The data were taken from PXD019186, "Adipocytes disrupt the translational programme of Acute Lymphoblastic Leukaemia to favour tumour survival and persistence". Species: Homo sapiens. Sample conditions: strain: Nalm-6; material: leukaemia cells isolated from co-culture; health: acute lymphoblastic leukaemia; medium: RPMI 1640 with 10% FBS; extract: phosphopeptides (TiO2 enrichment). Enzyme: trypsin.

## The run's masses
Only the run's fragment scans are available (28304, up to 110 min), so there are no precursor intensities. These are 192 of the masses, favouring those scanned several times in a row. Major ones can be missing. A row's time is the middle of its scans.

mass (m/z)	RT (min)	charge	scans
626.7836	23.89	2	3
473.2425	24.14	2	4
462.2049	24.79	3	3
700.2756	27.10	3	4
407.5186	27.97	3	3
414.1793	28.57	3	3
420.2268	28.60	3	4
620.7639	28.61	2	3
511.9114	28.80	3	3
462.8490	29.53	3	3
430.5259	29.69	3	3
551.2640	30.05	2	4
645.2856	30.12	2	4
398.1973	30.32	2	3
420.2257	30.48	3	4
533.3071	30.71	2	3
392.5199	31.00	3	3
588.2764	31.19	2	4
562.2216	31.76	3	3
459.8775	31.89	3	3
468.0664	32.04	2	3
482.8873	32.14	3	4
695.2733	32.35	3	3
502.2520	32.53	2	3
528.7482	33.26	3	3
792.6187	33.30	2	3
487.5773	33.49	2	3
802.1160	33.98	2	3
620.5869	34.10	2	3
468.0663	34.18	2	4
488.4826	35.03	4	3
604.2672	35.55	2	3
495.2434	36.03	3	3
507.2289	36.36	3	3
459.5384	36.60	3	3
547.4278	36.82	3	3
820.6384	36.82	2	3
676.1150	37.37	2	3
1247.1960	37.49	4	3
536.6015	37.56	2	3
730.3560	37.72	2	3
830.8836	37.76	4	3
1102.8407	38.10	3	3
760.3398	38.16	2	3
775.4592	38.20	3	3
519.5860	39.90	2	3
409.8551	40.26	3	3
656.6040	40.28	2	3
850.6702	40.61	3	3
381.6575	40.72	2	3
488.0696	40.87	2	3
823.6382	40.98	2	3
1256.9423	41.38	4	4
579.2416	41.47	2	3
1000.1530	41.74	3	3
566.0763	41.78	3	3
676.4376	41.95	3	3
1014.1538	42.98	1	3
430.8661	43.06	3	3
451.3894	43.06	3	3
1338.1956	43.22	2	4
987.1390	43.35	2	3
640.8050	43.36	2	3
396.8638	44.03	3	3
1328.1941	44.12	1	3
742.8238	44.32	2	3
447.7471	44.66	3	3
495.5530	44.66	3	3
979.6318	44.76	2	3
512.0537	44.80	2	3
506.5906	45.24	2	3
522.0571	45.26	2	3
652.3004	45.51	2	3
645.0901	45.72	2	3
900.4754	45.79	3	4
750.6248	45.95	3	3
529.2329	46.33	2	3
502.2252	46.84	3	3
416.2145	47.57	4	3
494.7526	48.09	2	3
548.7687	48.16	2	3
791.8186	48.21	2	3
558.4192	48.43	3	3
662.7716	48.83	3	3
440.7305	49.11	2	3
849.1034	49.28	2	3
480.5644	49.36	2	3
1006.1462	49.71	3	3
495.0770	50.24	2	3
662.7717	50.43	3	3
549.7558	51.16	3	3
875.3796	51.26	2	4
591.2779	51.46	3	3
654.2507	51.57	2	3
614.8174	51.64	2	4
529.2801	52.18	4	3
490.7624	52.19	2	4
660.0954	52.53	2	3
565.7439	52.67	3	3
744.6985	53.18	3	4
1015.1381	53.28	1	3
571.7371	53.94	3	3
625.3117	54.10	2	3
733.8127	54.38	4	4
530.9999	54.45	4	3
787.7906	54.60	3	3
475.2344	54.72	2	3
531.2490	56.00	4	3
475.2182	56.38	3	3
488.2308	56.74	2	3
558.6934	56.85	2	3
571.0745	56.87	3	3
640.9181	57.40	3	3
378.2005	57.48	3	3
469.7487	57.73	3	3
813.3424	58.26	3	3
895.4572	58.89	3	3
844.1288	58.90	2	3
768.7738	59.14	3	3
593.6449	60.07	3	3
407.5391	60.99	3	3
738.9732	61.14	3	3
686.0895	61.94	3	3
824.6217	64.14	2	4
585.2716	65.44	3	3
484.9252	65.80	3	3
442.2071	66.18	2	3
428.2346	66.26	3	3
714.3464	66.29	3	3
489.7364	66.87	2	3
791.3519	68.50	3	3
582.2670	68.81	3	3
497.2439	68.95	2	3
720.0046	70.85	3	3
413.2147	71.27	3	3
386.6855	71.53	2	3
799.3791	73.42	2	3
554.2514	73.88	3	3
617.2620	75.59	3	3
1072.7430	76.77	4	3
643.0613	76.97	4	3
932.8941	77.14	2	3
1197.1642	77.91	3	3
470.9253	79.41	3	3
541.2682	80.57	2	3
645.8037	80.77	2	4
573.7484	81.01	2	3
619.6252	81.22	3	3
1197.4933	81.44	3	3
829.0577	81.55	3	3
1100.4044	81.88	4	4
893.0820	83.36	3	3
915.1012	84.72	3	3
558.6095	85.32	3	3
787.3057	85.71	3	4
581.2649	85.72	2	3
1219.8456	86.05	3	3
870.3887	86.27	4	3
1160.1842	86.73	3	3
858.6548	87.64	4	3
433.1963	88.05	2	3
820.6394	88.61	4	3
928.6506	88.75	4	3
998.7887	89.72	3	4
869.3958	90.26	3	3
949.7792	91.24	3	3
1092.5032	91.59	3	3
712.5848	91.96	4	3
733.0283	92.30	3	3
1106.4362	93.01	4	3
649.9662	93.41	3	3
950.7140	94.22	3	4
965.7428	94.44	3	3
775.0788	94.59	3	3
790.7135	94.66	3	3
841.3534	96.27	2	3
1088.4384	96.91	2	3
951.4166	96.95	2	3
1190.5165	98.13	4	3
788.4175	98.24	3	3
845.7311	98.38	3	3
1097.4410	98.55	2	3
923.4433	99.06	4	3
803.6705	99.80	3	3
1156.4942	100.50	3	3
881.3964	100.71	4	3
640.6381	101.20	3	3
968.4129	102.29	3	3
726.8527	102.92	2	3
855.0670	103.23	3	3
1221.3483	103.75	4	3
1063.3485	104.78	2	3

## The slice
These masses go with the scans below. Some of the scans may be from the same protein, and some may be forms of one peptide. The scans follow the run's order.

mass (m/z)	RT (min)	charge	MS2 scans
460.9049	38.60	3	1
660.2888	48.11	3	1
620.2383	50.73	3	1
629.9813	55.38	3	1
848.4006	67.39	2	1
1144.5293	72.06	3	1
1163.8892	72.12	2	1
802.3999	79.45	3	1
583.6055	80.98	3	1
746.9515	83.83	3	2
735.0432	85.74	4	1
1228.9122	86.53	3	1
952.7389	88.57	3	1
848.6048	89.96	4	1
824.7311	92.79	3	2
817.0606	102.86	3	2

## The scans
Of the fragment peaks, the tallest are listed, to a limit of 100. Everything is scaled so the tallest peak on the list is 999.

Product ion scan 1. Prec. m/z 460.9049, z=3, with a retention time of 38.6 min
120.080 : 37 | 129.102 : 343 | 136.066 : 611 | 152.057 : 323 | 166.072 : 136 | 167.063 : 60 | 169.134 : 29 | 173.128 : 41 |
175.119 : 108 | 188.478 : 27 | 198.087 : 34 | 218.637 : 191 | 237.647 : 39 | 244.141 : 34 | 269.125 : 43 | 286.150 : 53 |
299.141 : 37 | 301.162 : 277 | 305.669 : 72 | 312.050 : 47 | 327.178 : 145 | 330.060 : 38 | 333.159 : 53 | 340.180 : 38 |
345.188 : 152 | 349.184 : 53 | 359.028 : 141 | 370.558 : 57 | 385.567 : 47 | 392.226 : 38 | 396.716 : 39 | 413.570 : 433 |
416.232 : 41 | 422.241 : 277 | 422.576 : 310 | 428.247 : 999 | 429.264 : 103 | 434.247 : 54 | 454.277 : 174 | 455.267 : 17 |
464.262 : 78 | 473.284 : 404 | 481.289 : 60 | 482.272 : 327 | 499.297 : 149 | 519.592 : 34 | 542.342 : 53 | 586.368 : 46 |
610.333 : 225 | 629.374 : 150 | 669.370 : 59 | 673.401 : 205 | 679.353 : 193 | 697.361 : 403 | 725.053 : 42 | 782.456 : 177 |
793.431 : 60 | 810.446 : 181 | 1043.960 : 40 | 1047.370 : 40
Possible identities: {"ERPVQSLKTS(ph)R": "strong, 85%", "ERPVQSLKT(ph)SR": "very weak, 15%"}
Positional isomers that this scan does not fully resolve.
Protein: Periphilin-1 (PPHLN1, Q8NEY8)
Peak identities (top candidate): 175.119 is y1 | 244.141 is y2-H3PO4 | 269.125 is b2-NH3 | 286.150 is b2 | 305.669 is b5^2 | 340.180 is b6-H2O^2 | 345.188 is y3-H3PO4 | 349.184 is b6^2 | 396.716 is b7-H2O^2 | 428.247 is parent-H3PO4^3 | 454.277 is a4 | 464.262 is b4-H2O | 473.284 is y4-H3PO4 | 481.289 is internal RPVQ | 482.272 is b4 | 499.297 is y9-H3PO4^2 | 586.368 is y5-H3PO4 | 610.333 is b5 | 669.370 is a6 | 673.401 is y6-H3PO4 | 679.353 is b6-H2O | 697.361 is b6 | 782.456 is a7 | 810.446 is b7

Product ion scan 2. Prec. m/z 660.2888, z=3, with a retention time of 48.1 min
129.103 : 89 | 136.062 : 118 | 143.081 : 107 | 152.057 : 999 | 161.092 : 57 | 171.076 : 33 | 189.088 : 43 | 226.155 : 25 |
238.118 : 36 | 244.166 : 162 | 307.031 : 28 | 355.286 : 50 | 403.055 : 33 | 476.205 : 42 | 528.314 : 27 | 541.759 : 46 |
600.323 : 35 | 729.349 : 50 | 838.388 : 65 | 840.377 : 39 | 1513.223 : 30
Possible identities: {"STSGPRPGC(cam)QPSS(ph)PC(cam)VPK": "weak, 45%", "STSGPRPGC(cam)QPS(ph)SPC(cam)VPK": "very weak, 10%"}
Positional isomers that this scan does not fully resolve.
Protein: TRAF-type zinc finger domain-containing protein 1 (TRAFD1, O14545), if the peptide is right
Peak identities (top candidate): 129.103 is y1-H2O | 161.092 is a2 | 171.076 is b2-H2O | 189.088 is b2 | 226.155 is y2-H2O | 244.166 is y2 | 476.205 is y8^2 | 600.323 is y5

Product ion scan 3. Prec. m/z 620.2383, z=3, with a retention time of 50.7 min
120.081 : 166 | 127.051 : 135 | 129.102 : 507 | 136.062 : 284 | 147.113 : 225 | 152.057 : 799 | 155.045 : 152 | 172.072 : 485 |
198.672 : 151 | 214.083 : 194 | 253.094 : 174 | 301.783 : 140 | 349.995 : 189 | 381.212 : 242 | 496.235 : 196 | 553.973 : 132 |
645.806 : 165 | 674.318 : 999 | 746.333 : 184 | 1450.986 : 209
Possible identities: {"GNGS(ph)GGSRENS(ph)TVDFSK": "very weak, 25%", "GNGSGGS(ph)RENS(ph)TVDFSK": "very weak, 20%", "GNGS(ph)GGS(ph)RENSTVDFSK": "very weak, 15%", "GNGS(ph)GGSRENST(ph)VDFSK": "very weak, 10%"}
Positional isomers that this scan does not fully resolve.
Protein: Isoform 3 of Sodium bicarbonate cotransporter 3 (SLC4A7, Q9Y6M7-3) (or a close relative), if the peptide is right
Peak identities (top candidate): 120.081 is Imm-F | 129.102 is y1-H2O | 147.113 is y1 | 155.045 is b2-NH3 | 172.072 is b2 | 381.212 is y3 | 496.235 is y4

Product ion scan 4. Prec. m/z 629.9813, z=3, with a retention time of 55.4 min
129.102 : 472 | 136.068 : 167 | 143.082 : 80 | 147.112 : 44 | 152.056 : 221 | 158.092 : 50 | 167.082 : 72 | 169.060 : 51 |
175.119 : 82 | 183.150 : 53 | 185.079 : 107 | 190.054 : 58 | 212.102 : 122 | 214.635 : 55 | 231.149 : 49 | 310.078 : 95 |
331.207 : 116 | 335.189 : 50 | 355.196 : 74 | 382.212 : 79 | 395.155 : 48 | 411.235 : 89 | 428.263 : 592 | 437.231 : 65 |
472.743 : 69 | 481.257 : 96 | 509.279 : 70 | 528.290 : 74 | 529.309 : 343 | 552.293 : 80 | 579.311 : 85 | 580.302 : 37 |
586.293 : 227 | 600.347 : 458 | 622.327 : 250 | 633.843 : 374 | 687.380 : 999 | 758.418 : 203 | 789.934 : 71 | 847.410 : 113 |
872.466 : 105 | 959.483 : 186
Possible identities: {"KKGSEIQSSSALY(ph)PVGR via the M+1 peak": "very weak, 25%", "KKGSEIQSSS(ph)ALYPVGR via the M+1 peak": "very weak, 10%", "KKGSEIQS(ph)SSALYPVGR via the M+1 peak": "very weak, 10%", "KKGSEIQSS(ph)SALYPVGR via the M+1 peak": "very weak, 10%"}
Positional isomers that this scan does not fully resolve.
Protein: Histone-lysine N-methyltransferase 2A (KMT2A, Q03164), if the peptide is right
Peak identities (top candidate): 129.102 is b2^2 | 158.092 is y1-NH3 | 175.119 is y1 | 214.635 is y4^2 | 331.207 is y3 | 411.235 is y4-NH3 | 428.263 is y4 | 552.293 is b11^2

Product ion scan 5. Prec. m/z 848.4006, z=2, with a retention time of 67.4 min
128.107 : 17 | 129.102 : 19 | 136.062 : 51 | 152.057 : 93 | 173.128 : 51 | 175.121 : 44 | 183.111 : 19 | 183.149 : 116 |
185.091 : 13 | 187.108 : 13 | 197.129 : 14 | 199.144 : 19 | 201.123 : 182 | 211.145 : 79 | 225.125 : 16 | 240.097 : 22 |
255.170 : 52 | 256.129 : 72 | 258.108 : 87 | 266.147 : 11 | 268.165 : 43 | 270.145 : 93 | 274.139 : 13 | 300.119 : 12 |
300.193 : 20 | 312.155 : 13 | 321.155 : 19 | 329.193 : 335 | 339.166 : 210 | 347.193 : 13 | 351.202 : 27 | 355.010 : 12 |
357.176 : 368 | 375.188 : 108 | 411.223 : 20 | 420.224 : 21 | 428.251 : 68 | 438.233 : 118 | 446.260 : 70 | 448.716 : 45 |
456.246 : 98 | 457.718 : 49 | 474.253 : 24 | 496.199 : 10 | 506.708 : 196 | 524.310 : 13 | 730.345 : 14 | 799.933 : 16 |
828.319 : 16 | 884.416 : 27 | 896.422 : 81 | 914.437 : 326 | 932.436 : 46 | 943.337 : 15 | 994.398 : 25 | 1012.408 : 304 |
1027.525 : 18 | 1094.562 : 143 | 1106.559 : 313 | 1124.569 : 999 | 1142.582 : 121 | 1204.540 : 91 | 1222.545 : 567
Possible identities: {"VTSSVPLPSGSTSS(ph)PGR": "strong, 85%"}
Protein: Sorting nexin-17 (SNX17, Q15036)
Peak identities: 173.128 is a2 | 175.121 is y1 | 183.111 is b2-H2O | 183.149 is internal PL-CO | 185.091 is internal PS | 187.108 is internal SV | 197.129 is internal VP | 201.123 is b2 | 211.145 is internal PL | 256.129 is internal SSV-H2O | 270.145 is b3-H2O | 274.139 is internal SSV | 329.193 is y3 | 347.193 is a4 | 357.176 is b4-H2O | 375.188 is b4 | 446.260 is a5 | 456.246 is b5-H2O | 457.718 is y10-H3PO4^2 | 474.253 is b5 | 506.708 is y10^2 | 730.345 is y8-H3PO4 | 828.319 is y8 | 914.437 is y10-H3PO4 | 994.398 is y10-H2O | 1012.408 is y10 | 1027.525 is y11-H3PO4 | 1124.569 is y12-H3PO4 | 1204.540 is y12-H2O | 1222.545 is y12

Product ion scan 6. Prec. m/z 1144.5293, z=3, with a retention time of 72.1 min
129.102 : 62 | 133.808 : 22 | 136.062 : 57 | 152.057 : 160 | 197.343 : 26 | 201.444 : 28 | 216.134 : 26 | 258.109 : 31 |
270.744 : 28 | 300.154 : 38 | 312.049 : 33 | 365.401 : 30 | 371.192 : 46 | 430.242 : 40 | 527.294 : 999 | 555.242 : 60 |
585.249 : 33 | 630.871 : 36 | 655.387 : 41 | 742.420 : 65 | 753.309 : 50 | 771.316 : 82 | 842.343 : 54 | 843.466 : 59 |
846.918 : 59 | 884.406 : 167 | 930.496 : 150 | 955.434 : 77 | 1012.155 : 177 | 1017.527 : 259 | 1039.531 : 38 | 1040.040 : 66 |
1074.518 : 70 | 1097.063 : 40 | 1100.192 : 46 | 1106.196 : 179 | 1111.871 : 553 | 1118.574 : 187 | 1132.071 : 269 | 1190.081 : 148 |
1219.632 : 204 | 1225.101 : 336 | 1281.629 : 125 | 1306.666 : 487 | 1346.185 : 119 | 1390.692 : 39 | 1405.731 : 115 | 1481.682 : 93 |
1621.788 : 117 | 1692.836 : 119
Possible identities: {"LGEAS(ph)DSELADADKASVASEVSTTSSTSKPPTGR": "weak, 55%", "LGEASDS(ph)ELADADKASVASEVSTTSSTSKPPTGR": "weak, 45%"}
Positional isomers that this scan does not fully resolve.
Protein: Centrosomal protein of 170 kDa (CEP170, Q5SW79)
Peak identities (top candidate): 216.134 is internal SK | 258.109 is internal GEA | 300.154 is b3 | 371.192 is b4 | 430.242 is y4 | 527.294 is y5 | 555.242 is b6-H3PO4 | 655.387 is y6 | 742.420 is y7 | 771.316 is b8-H3PO4 | 843.466 is y8 | 846.918 is y17^2 | 884.406 is b9-H3PO4 | 930.496 is y9 | 955.434 is b10-H3PO4 | 1017.527 is y10 | 1039.531 is y21^2 | 1040.040 is y21^2 isotope | 1097.063 is y22^2 | 1111.871 is parent-H3PO4^3 | 1118.574 is y11 | 1190.081 is y24^2 | 1219.632 is y12 | 1306.666 is y13 | 1405.731 is y14 | 1621.788 is y16 | 1692.836 is y17

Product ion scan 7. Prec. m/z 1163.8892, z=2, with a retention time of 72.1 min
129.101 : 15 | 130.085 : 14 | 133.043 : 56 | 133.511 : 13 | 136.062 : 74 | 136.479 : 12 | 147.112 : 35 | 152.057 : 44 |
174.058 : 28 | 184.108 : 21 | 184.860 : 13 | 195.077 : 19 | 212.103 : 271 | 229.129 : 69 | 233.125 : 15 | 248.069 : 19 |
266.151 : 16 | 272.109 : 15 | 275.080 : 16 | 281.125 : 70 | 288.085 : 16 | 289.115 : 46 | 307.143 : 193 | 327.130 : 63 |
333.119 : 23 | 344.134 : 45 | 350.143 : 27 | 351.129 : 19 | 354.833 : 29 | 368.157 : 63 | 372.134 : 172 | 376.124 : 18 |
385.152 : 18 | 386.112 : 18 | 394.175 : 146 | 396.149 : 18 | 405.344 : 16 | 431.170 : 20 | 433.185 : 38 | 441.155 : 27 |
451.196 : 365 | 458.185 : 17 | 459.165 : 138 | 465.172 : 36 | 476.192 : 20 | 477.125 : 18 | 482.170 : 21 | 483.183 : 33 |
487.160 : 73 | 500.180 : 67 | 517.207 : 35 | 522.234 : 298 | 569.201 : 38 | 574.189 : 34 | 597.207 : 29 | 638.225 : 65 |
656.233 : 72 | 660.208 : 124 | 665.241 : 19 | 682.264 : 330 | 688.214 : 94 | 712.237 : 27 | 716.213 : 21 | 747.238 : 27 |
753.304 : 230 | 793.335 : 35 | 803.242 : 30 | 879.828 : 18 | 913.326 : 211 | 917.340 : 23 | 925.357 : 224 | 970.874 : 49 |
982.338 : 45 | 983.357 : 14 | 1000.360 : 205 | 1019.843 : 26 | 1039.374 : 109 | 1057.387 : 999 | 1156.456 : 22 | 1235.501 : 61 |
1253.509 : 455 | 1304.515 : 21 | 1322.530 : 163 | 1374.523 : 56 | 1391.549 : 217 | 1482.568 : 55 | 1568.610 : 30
Possible identities: {"(ac)-MDPNC(cam)SC(cam)S(ph)PVGSC(cam)AC(cam)AGSC(cam)K": "very strong, 99%"}
Protein: Metallothionein-1X (MT1X, P80297)
Peak identities: 129.101 is y1-H2O | 130.085 is y1-NH3 | 133.043 is Imm-C(cam) | 147.112 is y1 | 174.058 is b1 | 184.108 is internal PN-CO | 212.103 is internal PN | 248.069 is internal C(cam)S | 275.080 is internal NC(cam) | 307.143 is y2 | 327.130 is internal DPN | 372.134 is internal PNC(cam) | 394.175 is y3 | 433.185 is y4-H2O | 451.196 is y4 | 459.165 is internal PNC(cam)S | 482.170 is b4-H2O | 487.160 is internal DPNC(cam) | 500.180 is b4 | 522.234 is y5 | 660.208 is b5 | 665.241 is y6-NH3 | 682.264 is y6 | 747.238 is b6 | 753.304 is y7 | 913.326 is y8 | 970.874 is y18-H3PO4^2 | 1000.360 is y9 | 1019.843 is y18^2 | 1039.374 is y10-H2O | 1057.387 is y10 | 1156.456 is y11 | 1235.501 is y12-H2O | 1253.509 is y12 | 1322.530 is y13-H3PO4 | 1482.568 is y14-H3PO4

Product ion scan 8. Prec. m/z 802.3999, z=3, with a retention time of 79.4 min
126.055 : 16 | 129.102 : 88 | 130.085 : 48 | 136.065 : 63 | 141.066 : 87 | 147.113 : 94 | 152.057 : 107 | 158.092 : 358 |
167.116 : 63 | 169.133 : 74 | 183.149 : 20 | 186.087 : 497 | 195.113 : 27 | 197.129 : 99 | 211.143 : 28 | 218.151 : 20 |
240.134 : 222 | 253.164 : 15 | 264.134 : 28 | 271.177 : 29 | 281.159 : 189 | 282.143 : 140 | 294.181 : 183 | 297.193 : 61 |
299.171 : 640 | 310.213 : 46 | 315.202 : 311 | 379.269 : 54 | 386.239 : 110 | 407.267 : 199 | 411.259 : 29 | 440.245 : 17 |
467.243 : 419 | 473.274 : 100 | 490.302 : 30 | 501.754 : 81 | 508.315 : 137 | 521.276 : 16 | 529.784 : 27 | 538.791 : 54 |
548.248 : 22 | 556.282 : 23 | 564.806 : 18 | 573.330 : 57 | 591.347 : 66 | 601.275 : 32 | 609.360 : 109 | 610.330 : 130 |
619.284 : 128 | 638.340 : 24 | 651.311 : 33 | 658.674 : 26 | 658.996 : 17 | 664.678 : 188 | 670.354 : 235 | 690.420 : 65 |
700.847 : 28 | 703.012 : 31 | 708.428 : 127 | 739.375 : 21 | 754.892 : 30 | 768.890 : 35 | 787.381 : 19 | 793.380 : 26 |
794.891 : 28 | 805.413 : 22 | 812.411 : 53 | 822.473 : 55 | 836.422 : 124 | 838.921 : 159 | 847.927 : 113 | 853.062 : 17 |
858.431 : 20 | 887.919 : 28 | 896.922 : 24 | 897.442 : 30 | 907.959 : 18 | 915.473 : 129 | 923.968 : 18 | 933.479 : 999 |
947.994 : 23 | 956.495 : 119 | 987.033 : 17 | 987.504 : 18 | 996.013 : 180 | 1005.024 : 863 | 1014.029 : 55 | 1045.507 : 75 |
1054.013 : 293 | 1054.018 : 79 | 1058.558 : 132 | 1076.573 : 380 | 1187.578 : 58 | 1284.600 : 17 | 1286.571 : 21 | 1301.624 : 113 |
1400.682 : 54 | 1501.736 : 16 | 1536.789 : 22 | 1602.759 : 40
Possible identities: {"NALPPVLTTVNGQS(ph)PPEHSAPAK": "very strong, 99%"}
Protein: La-related protein 1 (LARP1, Q6PKG0)
Peak identities: 129.102 is y1-H2O | 130.085 is y1-NH3 | 147.113 is y1 | 158.092 is a2 | 167.116 is internal PP-CO | 169.133 is internal PV-CO | 183.149 is internal LP-CO | 186.087 is b2 | 195.113 is internal PP | 197.129 is internal PV | 211.143 is internal LP | 218.151 is y2 | 240.134 is internal APA | 271.177 is a3 | 281.159 is b3-H2O | 282.143 is b3-NH3 | 294.181 is internal PPV | 297.193 is y3-H2O | 299.171 is b3 | 310.213 is internal PVL | 315.202 is y3 | 386.239 is y4 | 407.267 is internal LPPV | 411.259 is internal PVLT | 467.243 is y9^2 | 473.274 is y5 | 501.754 is y10-H3PO4^2 | 508.315 is internal PPVLT | 548.248 is internal PPEHS | 609.360 is internal PPVLTT | 610.330 is y6 | 619.284 is internal PPEHSA | 651.311 is y13-H3PO4^2 | 700.847 is y14-H3PO4^2 | 703.012 is y20^3 | 739.375 is y7 | 836.422 is y8 | 858.431 is y17-H3PO4^2 | 915.473 is y9-H2O | 933.479 is y9 | 956.495 is y19-H3PO4^2 | 1005.024 is y20-H3PO4^2 | 1045.507 is y20-NH3^2 | 1054.013 is y20^2 | 1187.578 is y12-H3PO4 | 1301.624 is y13-H3PO4 | 1400.682 is y14-H3PO4 | 1501.736 is y15-H3PO4

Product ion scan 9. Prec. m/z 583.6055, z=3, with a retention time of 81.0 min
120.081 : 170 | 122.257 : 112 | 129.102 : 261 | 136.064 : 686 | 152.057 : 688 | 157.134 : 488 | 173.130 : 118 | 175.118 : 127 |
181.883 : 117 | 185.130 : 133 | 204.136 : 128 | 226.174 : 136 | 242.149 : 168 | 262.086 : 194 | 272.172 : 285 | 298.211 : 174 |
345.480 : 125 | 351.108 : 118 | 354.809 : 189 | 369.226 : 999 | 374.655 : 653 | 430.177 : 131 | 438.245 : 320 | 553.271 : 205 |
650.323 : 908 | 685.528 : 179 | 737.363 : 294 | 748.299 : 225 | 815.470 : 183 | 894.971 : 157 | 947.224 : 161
Possible identities: {"ALIQTC(cam)LNSPDS(ph)PPR": "very strong, 99%"}
Protein: Serum response factor (SRF, P11831)
Peak identities: 157.134 is a2 | 175.118 is y1 | 185.130 is b2 | 242.149 is internal IQ | 262.086 is internal TC(cam) | 272.172 is y2 | 298.211 is b3 | 369.226 is y3 | 374.655 is y6^2 | 438.245 is y4-H3PO4 | 553.271 is y5-H3PO4 | 650.323 is y6-H3PO4 | 737.363 is y7-H3PO4 | 748.299 is y6

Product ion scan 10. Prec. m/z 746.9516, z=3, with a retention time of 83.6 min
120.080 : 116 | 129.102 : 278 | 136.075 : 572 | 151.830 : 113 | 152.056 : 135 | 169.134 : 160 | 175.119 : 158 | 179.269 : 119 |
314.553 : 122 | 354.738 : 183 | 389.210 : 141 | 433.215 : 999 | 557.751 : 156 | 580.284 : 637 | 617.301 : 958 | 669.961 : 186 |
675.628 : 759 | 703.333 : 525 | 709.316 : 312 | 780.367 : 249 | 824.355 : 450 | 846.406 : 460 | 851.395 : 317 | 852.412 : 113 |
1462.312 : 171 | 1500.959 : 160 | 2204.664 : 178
Possible identities: {"RFPTDYAS(ph)TS(ph)EDEFGSNR": "weak, 40%", "RFPTDYAS(ph)T(ph)SEDEFGSNR": "very weak, 25%", "RFPTDYAST(ph)S(ph)EDEFGSNR": "very weak, 20%"}
Positional isomers that this scan does not fully resolve.
Protein: Centrosomal protein of 170 kDa (CEP170, Q5SW79)
Peak identities (top candidate): 120.080 is Imm-F | 136.075 is Imm-Y | 175.119 is y1 | 433.215 is y4 | 580.284 is y5 | 617.301 is b5 | 709.316 is y6 | 780.367 is b6 | 824.355 is y7 | 851.395 is b7

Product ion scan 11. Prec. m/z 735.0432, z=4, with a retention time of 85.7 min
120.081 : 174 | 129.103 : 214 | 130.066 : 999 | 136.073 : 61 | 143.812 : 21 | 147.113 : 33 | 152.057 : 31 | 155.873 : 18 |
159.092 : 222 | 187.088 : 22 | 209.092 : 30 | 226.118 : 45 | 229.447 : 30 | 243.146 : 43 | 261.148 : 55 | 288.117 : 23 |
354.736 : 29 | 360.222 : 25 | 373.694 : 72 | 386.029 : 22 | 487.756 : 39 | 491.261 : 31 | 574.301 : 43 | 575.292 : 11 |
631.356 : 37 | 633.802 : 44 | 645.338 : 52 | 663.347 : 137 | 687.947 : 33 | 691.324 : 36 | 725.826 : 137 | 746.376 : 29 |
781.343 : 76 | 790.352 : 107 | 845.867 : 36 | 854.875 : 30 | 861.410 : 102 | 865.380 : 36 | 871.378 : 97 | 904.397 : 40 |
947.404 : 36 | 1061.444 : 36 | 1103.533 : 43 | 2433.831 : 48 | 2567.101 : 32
Possible identities: {"KNTFTAWS(ph)DEES(ph)DYEIDDRDVNK": "strong, 95%"}
Protein: La-related protein 1 (LARP1, Q6PKG0)
Peak identities: 120.081 is Imm-F | 129.103 is y1-H2O | 147.113 is y1 | 159.092 is Imm-W | 226.118 is b2-NH3 | 243.146 is b2 | 360.222 is y3 | 373.694 is y6^2 | 487.756 is y8^2 | 491.261 is b4 | 574.301 is b5-H2O | 575.292 is b5-NH3 | 631.356 is y5 | 633.802 is y10^2 | 645.338 is b6-H2O | 663.347 is b6 | 691.324 is y11^2 | 725.826 is y12-H3PO4^2 | 746.376 is y6 | 790.352 is y13-H3PO4^2 | 854.875 is y14-H3PO4^2 | 861.410 is y7 | 1103.533 is y9

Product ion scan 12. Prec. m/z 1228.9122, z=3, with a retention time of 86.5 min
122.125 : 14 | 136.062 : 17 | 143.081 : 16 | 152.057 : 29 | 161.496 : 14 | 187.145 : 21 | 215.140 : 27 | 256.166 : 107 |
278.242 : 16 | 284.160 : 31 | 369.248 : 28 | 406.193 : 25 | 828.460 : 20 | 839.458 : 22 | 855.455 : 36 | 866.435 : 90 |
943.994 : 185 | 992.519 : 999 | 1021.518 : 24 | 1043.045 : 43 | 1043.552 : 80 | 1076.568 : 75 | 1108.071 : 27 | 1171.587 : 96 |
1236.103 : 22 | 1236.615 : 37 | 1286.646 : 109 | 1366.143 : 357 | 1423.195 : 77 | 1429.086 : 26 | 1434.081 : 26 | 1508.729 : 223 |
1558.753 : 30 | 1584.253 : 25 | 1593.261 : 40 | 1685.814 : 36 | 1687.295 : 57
Possible identities: {"ITS(ph)VSTGNLC(cam)TEEQTPPPRPEAYPIPTQTYTR": "weak, 45%", "ITSVS(ph)TGNLC(cam)TEEQTPPPRPEAYPIPTQTYTR": "very weak, 25%", "ITSVST(ph)GNLC(cam)TEEQTPPPRPEAYPIPTQTYTR": "very weak, 15%"}
Positional isomers that this scan does not fully resolve.
Protein: Afadin (AFDN, P55196)
Peak identities (top candidate): 187.145 is a2 | 215.140 is b2 | 284.160 is b3-H3PO4 | 855.455 is b9-H3PO4 | 866.435 is y7 | 943.994 is y16^2 | 992.519 is y17^2 | 1043.045 is y18^2 | 1043.552 is y18^2 isotope | 1076.568 is y9 | 1171.587 is y20^2 | 1236.103 is y21^2 | 1236.615 is y21^2 isotope | 1286.646 is y22^2 | 1423.195 is y24^2 | 1508.729 is y26^2

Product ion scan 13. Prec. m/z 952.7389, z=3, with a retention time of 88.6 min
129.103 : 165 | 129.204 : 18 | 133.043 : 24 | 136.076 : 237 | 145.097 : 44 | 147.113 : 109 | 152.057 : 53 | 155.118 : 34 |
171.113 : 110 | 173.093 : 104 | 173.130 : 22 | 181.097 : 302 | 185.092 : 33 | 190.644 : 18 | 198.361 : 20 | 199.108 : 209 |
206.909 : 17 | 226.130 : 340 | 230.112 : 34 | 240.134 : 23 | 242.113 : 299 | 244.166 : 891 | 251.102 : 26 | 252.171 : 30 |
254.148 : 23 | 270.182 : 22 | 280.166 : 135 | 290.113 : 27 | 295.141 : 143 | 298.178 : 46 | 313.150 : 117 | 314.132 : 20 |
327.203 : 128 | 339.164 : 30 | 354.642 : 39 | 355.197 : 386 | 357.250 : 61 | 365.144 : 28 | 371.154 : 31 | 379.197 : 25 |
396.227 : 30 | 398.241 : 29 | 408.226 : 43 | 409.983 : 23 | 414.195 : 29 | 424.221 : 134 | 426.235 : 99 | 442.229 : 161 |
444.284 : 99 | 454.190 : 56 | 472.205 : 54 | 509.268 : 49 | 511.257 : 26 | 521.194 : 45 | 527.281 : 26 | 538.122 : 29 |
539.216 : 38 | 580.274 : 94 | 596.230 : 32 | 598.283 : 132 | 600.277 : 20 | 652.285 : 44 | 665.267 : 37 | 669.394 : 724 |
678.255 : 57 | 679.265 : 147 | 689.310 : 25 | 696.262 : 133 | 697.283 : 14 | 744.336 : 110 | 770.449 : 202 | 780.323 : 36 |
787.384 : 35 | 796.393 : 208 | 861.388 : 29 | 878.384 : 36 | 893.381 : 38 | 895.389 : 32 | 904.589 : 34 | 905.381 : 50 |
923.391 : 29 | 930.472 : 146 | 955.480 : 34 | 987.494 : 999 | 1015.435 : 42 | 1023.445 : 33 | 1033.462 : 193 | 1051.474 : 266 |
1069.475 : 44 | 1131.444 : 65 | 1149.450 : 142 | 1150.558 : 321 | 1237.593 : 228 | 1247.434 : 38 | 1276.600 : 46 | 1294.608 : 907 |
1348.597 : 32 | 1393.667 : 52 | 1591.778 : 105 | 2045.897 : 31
Possible identities: {"TAS(ph)ISSS(ph)PSEGTPTVGSYGC(cam)TPQSLPK": "very weak, 35%", "TAS(ph)ISSSPSEGT(ph)PTVGSYGC(cam)TPQSLPK": "very weak, 10%", "TASISSS(ph)PSEGT(ph)PTVGSYGC(cam)TPQSLPK": "very weak, 10%", "TAS(ph)ISS(ph)SPSEGTPTVGSYGC(cam)TPQSLPK": "very weak, 5%"}
Positional isomers that this scan does not fully resolve.
Protein: La-related protein 1 (LARP1, Q6PKG0), if the peptide is right
Peak identities (top candidate): 129.103 is y1-H2O | 133.043 is Imm-C(cam) | 136.076 is Imm-Y | 145.097 is a2 | 147.113 is y1 | 171.113 is internal TP-CO | 173.093 is b2 | 181.097 is internal TP-H2O | 185.092 is internal PS | 199.108 is internal TP | 242.113 is b3-H3PO4 | 244.166 is y2 | 251.102 is internal SY | 280.166 is internal PTV-H2O | 295.141 is internal PQS-H2O | 298.178 is internal PTV | 313.150 is internal PQS | 314.132 is internal PSE | 355.197 is b4-H3PO4 | 357.250 is y3 | 365.144 is internal GSYG | 371.154 is internal PSEG | 426.235 is internal PQSL | 442.229 is b5-H3PO4 | 444.284 is y4 | 472.205 is internal PSEGT | 669.394 is y6 | 696.262 is b7-H3PO4 | 770.449 is y7 | 787.384 is y15-H2O^2 | 796.393 is y15^2 | 930.472 is y8 | 987.494 is y9 | 1150.558 is y10 | 1237.593 is y11 | 1247.434 is b12-H2O | 1276.600 is y12-H2O | 1294.608 is y12 | 1393.667 is y13 | 1591.778 is y15

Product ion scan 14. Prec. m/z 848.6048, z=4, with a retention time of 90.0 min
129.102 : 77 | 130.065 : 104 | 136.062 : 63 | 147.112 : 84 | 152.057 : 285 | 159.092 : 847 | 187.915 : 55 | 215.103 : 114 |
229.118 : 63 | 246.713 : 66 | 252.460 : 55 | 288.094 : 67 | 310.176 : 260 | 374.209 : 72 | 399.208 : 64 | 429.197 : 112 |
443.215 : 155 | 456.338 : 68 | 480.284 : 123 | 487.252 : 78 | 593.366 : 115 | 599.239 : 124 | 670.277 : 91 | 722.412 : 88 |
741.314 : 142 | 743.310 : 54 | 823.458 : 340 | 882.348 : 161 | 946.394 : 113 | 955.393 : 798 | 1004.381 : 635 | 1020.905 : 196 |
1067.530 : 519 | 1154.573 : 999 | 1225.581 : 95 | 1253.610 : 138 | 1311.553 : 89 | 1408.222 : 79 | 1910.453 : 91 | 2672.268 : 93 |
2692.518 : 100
Possible identities: {"SSTHGEAAAETDS(ph)RPADEDMWDETELGLYK": "weak, 50%", "SSTHGEAAAET(ph)DSRPADEDMWDETELGLYK": "very weak, 35%"}
Positional isomers that this scan does not fully resolve.
Protein: E3 ubiquitin-protein ligase UHRF1 (UHRF1, Q96T88)
Peak identities (top candidate): 129.102 is y1-H2O | 147.112 is y1 | 159.092 is Imm-W | 310.176 is y2 | 480.284 is y4 | 593.366 is y5 | 599.239 is b6 | 670.277 is b7 | 722.412 is y6 | 741.314 is b8 | 823.458 is y7 | 882.348 is b17^2 | 955.393 is b19-H3PO4^2 | 1004.381 is b19^2 | 1020.905 is b20-H3PO4^2 | 1067.530 is y9 | 1253.610 is y10

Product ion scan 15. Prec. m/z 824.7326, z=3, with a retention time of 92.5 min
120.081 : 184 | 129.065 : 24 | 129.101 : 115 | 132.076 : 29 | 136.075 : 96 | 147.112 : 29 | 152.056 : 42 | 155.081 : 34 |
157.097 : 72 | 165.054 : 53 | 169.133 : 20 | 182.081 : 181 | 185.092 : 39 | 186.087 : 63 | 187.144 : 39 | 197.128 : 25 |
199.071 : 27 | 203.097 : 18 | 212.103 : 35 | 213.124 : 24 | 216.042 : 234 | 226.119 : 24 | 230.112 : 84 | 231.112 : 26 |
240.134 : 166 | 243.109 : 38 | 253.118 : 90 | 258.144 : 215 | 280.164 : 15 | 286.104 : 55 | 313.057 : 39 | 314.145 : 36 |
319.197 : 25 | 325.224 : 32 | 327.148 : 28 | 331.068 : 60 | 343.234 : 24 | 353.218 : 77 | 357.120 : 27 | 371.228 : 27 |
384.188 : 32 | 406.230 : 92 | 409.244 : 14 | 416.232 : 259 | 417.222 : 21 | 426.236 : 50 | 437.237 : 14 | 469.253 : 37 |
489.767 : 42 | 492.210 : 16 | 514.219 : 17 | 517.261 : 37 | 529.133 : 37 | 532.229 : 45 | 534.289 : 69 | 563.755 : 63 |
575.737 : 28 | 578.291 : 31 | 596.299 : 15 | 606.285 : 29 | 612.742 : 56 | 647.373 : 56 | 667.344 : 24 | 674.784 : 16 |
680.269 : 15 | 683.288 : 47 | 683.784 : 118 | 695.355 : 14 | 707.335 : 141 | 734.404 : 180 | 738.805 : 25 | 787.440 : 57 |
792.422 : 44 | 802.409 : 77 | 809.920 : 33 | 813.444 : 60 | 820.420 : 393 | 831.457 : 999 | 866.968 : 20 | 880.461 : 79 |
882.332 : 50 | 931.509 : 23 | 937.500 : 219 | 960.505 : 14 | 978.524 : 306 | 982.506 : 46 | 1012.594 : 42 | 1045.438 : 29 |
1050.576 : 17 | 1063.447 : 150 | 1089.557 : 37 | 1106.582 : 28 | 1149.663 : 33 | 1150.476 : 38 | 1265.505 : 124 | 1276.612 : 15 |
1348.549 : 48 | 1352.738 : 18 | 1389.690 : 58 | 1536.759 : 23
Possible identities: no peptide assigned

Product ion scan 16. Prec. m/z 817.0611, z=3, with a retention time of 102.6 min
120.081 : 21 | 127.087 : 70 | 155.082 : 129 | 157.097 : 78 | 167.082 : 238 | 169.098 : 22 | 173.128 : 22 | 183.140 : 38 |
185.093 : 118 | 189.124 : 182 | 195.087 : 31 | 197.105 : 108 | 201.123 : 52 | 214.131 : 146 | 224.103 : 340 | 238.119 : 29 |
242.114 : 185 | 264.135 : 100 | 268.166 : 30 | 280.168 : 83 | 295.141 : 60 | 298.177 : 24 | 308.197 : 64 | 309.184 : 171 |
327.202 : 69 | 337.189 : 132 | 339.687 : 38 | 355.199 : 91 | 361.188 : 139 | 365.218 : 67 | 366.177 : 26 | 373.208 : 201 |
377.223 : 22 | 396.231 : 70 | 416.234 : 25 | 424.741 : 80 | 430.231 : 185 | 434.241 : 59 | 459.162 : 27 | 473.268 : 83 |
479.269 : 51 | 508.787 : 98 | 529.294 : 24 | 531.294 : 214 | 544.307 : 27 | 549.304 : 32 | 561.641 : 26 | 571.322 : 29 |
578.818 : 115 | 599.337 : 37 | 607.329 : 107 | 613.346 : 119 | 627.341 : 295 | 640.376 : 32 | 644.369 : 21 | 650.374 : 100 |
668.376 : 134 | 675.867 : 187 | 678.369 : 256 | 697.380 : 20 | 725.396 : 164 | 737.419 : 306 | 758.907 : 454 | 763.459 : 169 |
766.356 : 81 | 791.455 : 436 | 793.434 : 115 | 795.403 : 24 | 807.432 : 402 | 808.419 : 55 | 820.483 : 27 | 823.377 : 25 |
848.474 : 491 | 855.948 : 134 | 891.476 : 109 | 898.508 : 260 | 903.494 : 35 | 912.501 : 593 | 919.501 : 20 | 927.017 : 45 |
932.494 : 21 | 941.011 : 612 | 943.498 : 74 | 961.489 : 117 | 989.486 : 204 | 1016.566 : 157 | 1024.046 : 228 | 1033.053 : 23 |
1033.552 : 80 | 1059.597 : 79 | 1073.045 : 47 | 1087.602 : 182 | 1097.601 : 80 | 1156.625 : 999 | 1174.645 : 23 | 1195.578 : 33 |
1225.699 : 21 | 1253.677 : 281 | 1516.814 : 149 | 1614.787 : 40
Possible identities: not identified

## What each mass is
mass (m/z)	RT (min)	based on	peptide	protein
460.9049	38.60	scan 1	ERPVQSLKTS(ph)R (site uncertain)	PPHLN1
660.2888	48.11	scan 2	STSGPRPGC(cam)QPSS(ph)PC(cam)VPK (only a guess)	TRAFD1, if the peptide is right
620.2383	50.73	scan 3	GNGS(ph)GGSRENS(ph)TVDFSK (only a guess)	SLC4A7 (or a close relative), if the peptide is right
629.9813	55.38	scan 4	KKGSEIQSSSALY(ph)PVGR via the M+1 peak (only a guess)	KMT2A, if the peptide is right
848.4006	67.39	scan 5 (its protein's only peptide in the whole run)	VTSSVPLPSGSTSS(ph)PGR	SNX17 (rests on one peptide)
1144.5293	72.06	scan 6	LGEAS(ph)DSELADADKASVASEVSTTSSTSKPPTGR (site uncertain)	CEP170
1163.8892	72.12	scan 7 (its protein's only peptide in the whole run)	(ac)-MDPNC(cam)SC(cam)S(ph)PVGSC(cam)AC(cam)AGSC(cam)K	MT1X (rests on one peptide)
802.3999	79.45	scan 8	NALPPVLTTVNGQS(ph)PPEHSAPAK	LARP1
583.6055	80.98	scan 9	ALIQTC(cam)LNSPDS(ph)PPR	SRF
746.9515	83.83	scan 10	RFPTDYAS(ph)TS(ph)EDEFGSNR (site uncertain)	CEP170
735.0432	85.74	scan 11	KNTFTAWS(ph)DEES(ph)DYEIDDRDVNK	LARP1
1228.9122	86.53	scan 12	ITS(ph)VSTGNLC(cam)TEEQTPPPRPEAYPIPTQTYTR (site uncertain)	AFDN
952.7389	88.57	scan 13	TAS(ph)ISSS(ph)PSEGTPTVGSYGC(cam)TPQSLPK (only a guess)	LARP1, if the peptide is right
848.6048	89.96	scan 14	SSTHGEAAAETDS(ph)RPADEDMWDETELGLYK (site uncertain)	UHRF1
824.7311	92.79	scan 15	no label	-
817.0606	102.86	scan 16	no label	-

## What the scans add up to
- Scans 6 and 10: 2 peptides of Centrosomal protein of 170 kDa (CEP170, Q5SW79). These scans cover residues 1108-1141 and 1232-1249 of its 1584 residues.
- Scans 8 and 11: 2 peptides of La-related protein 1 (LARP1, Q6PKG0). These scans cover residues 130-152 and 620-642 of its 1096 residues. Scan 13 may belong here too.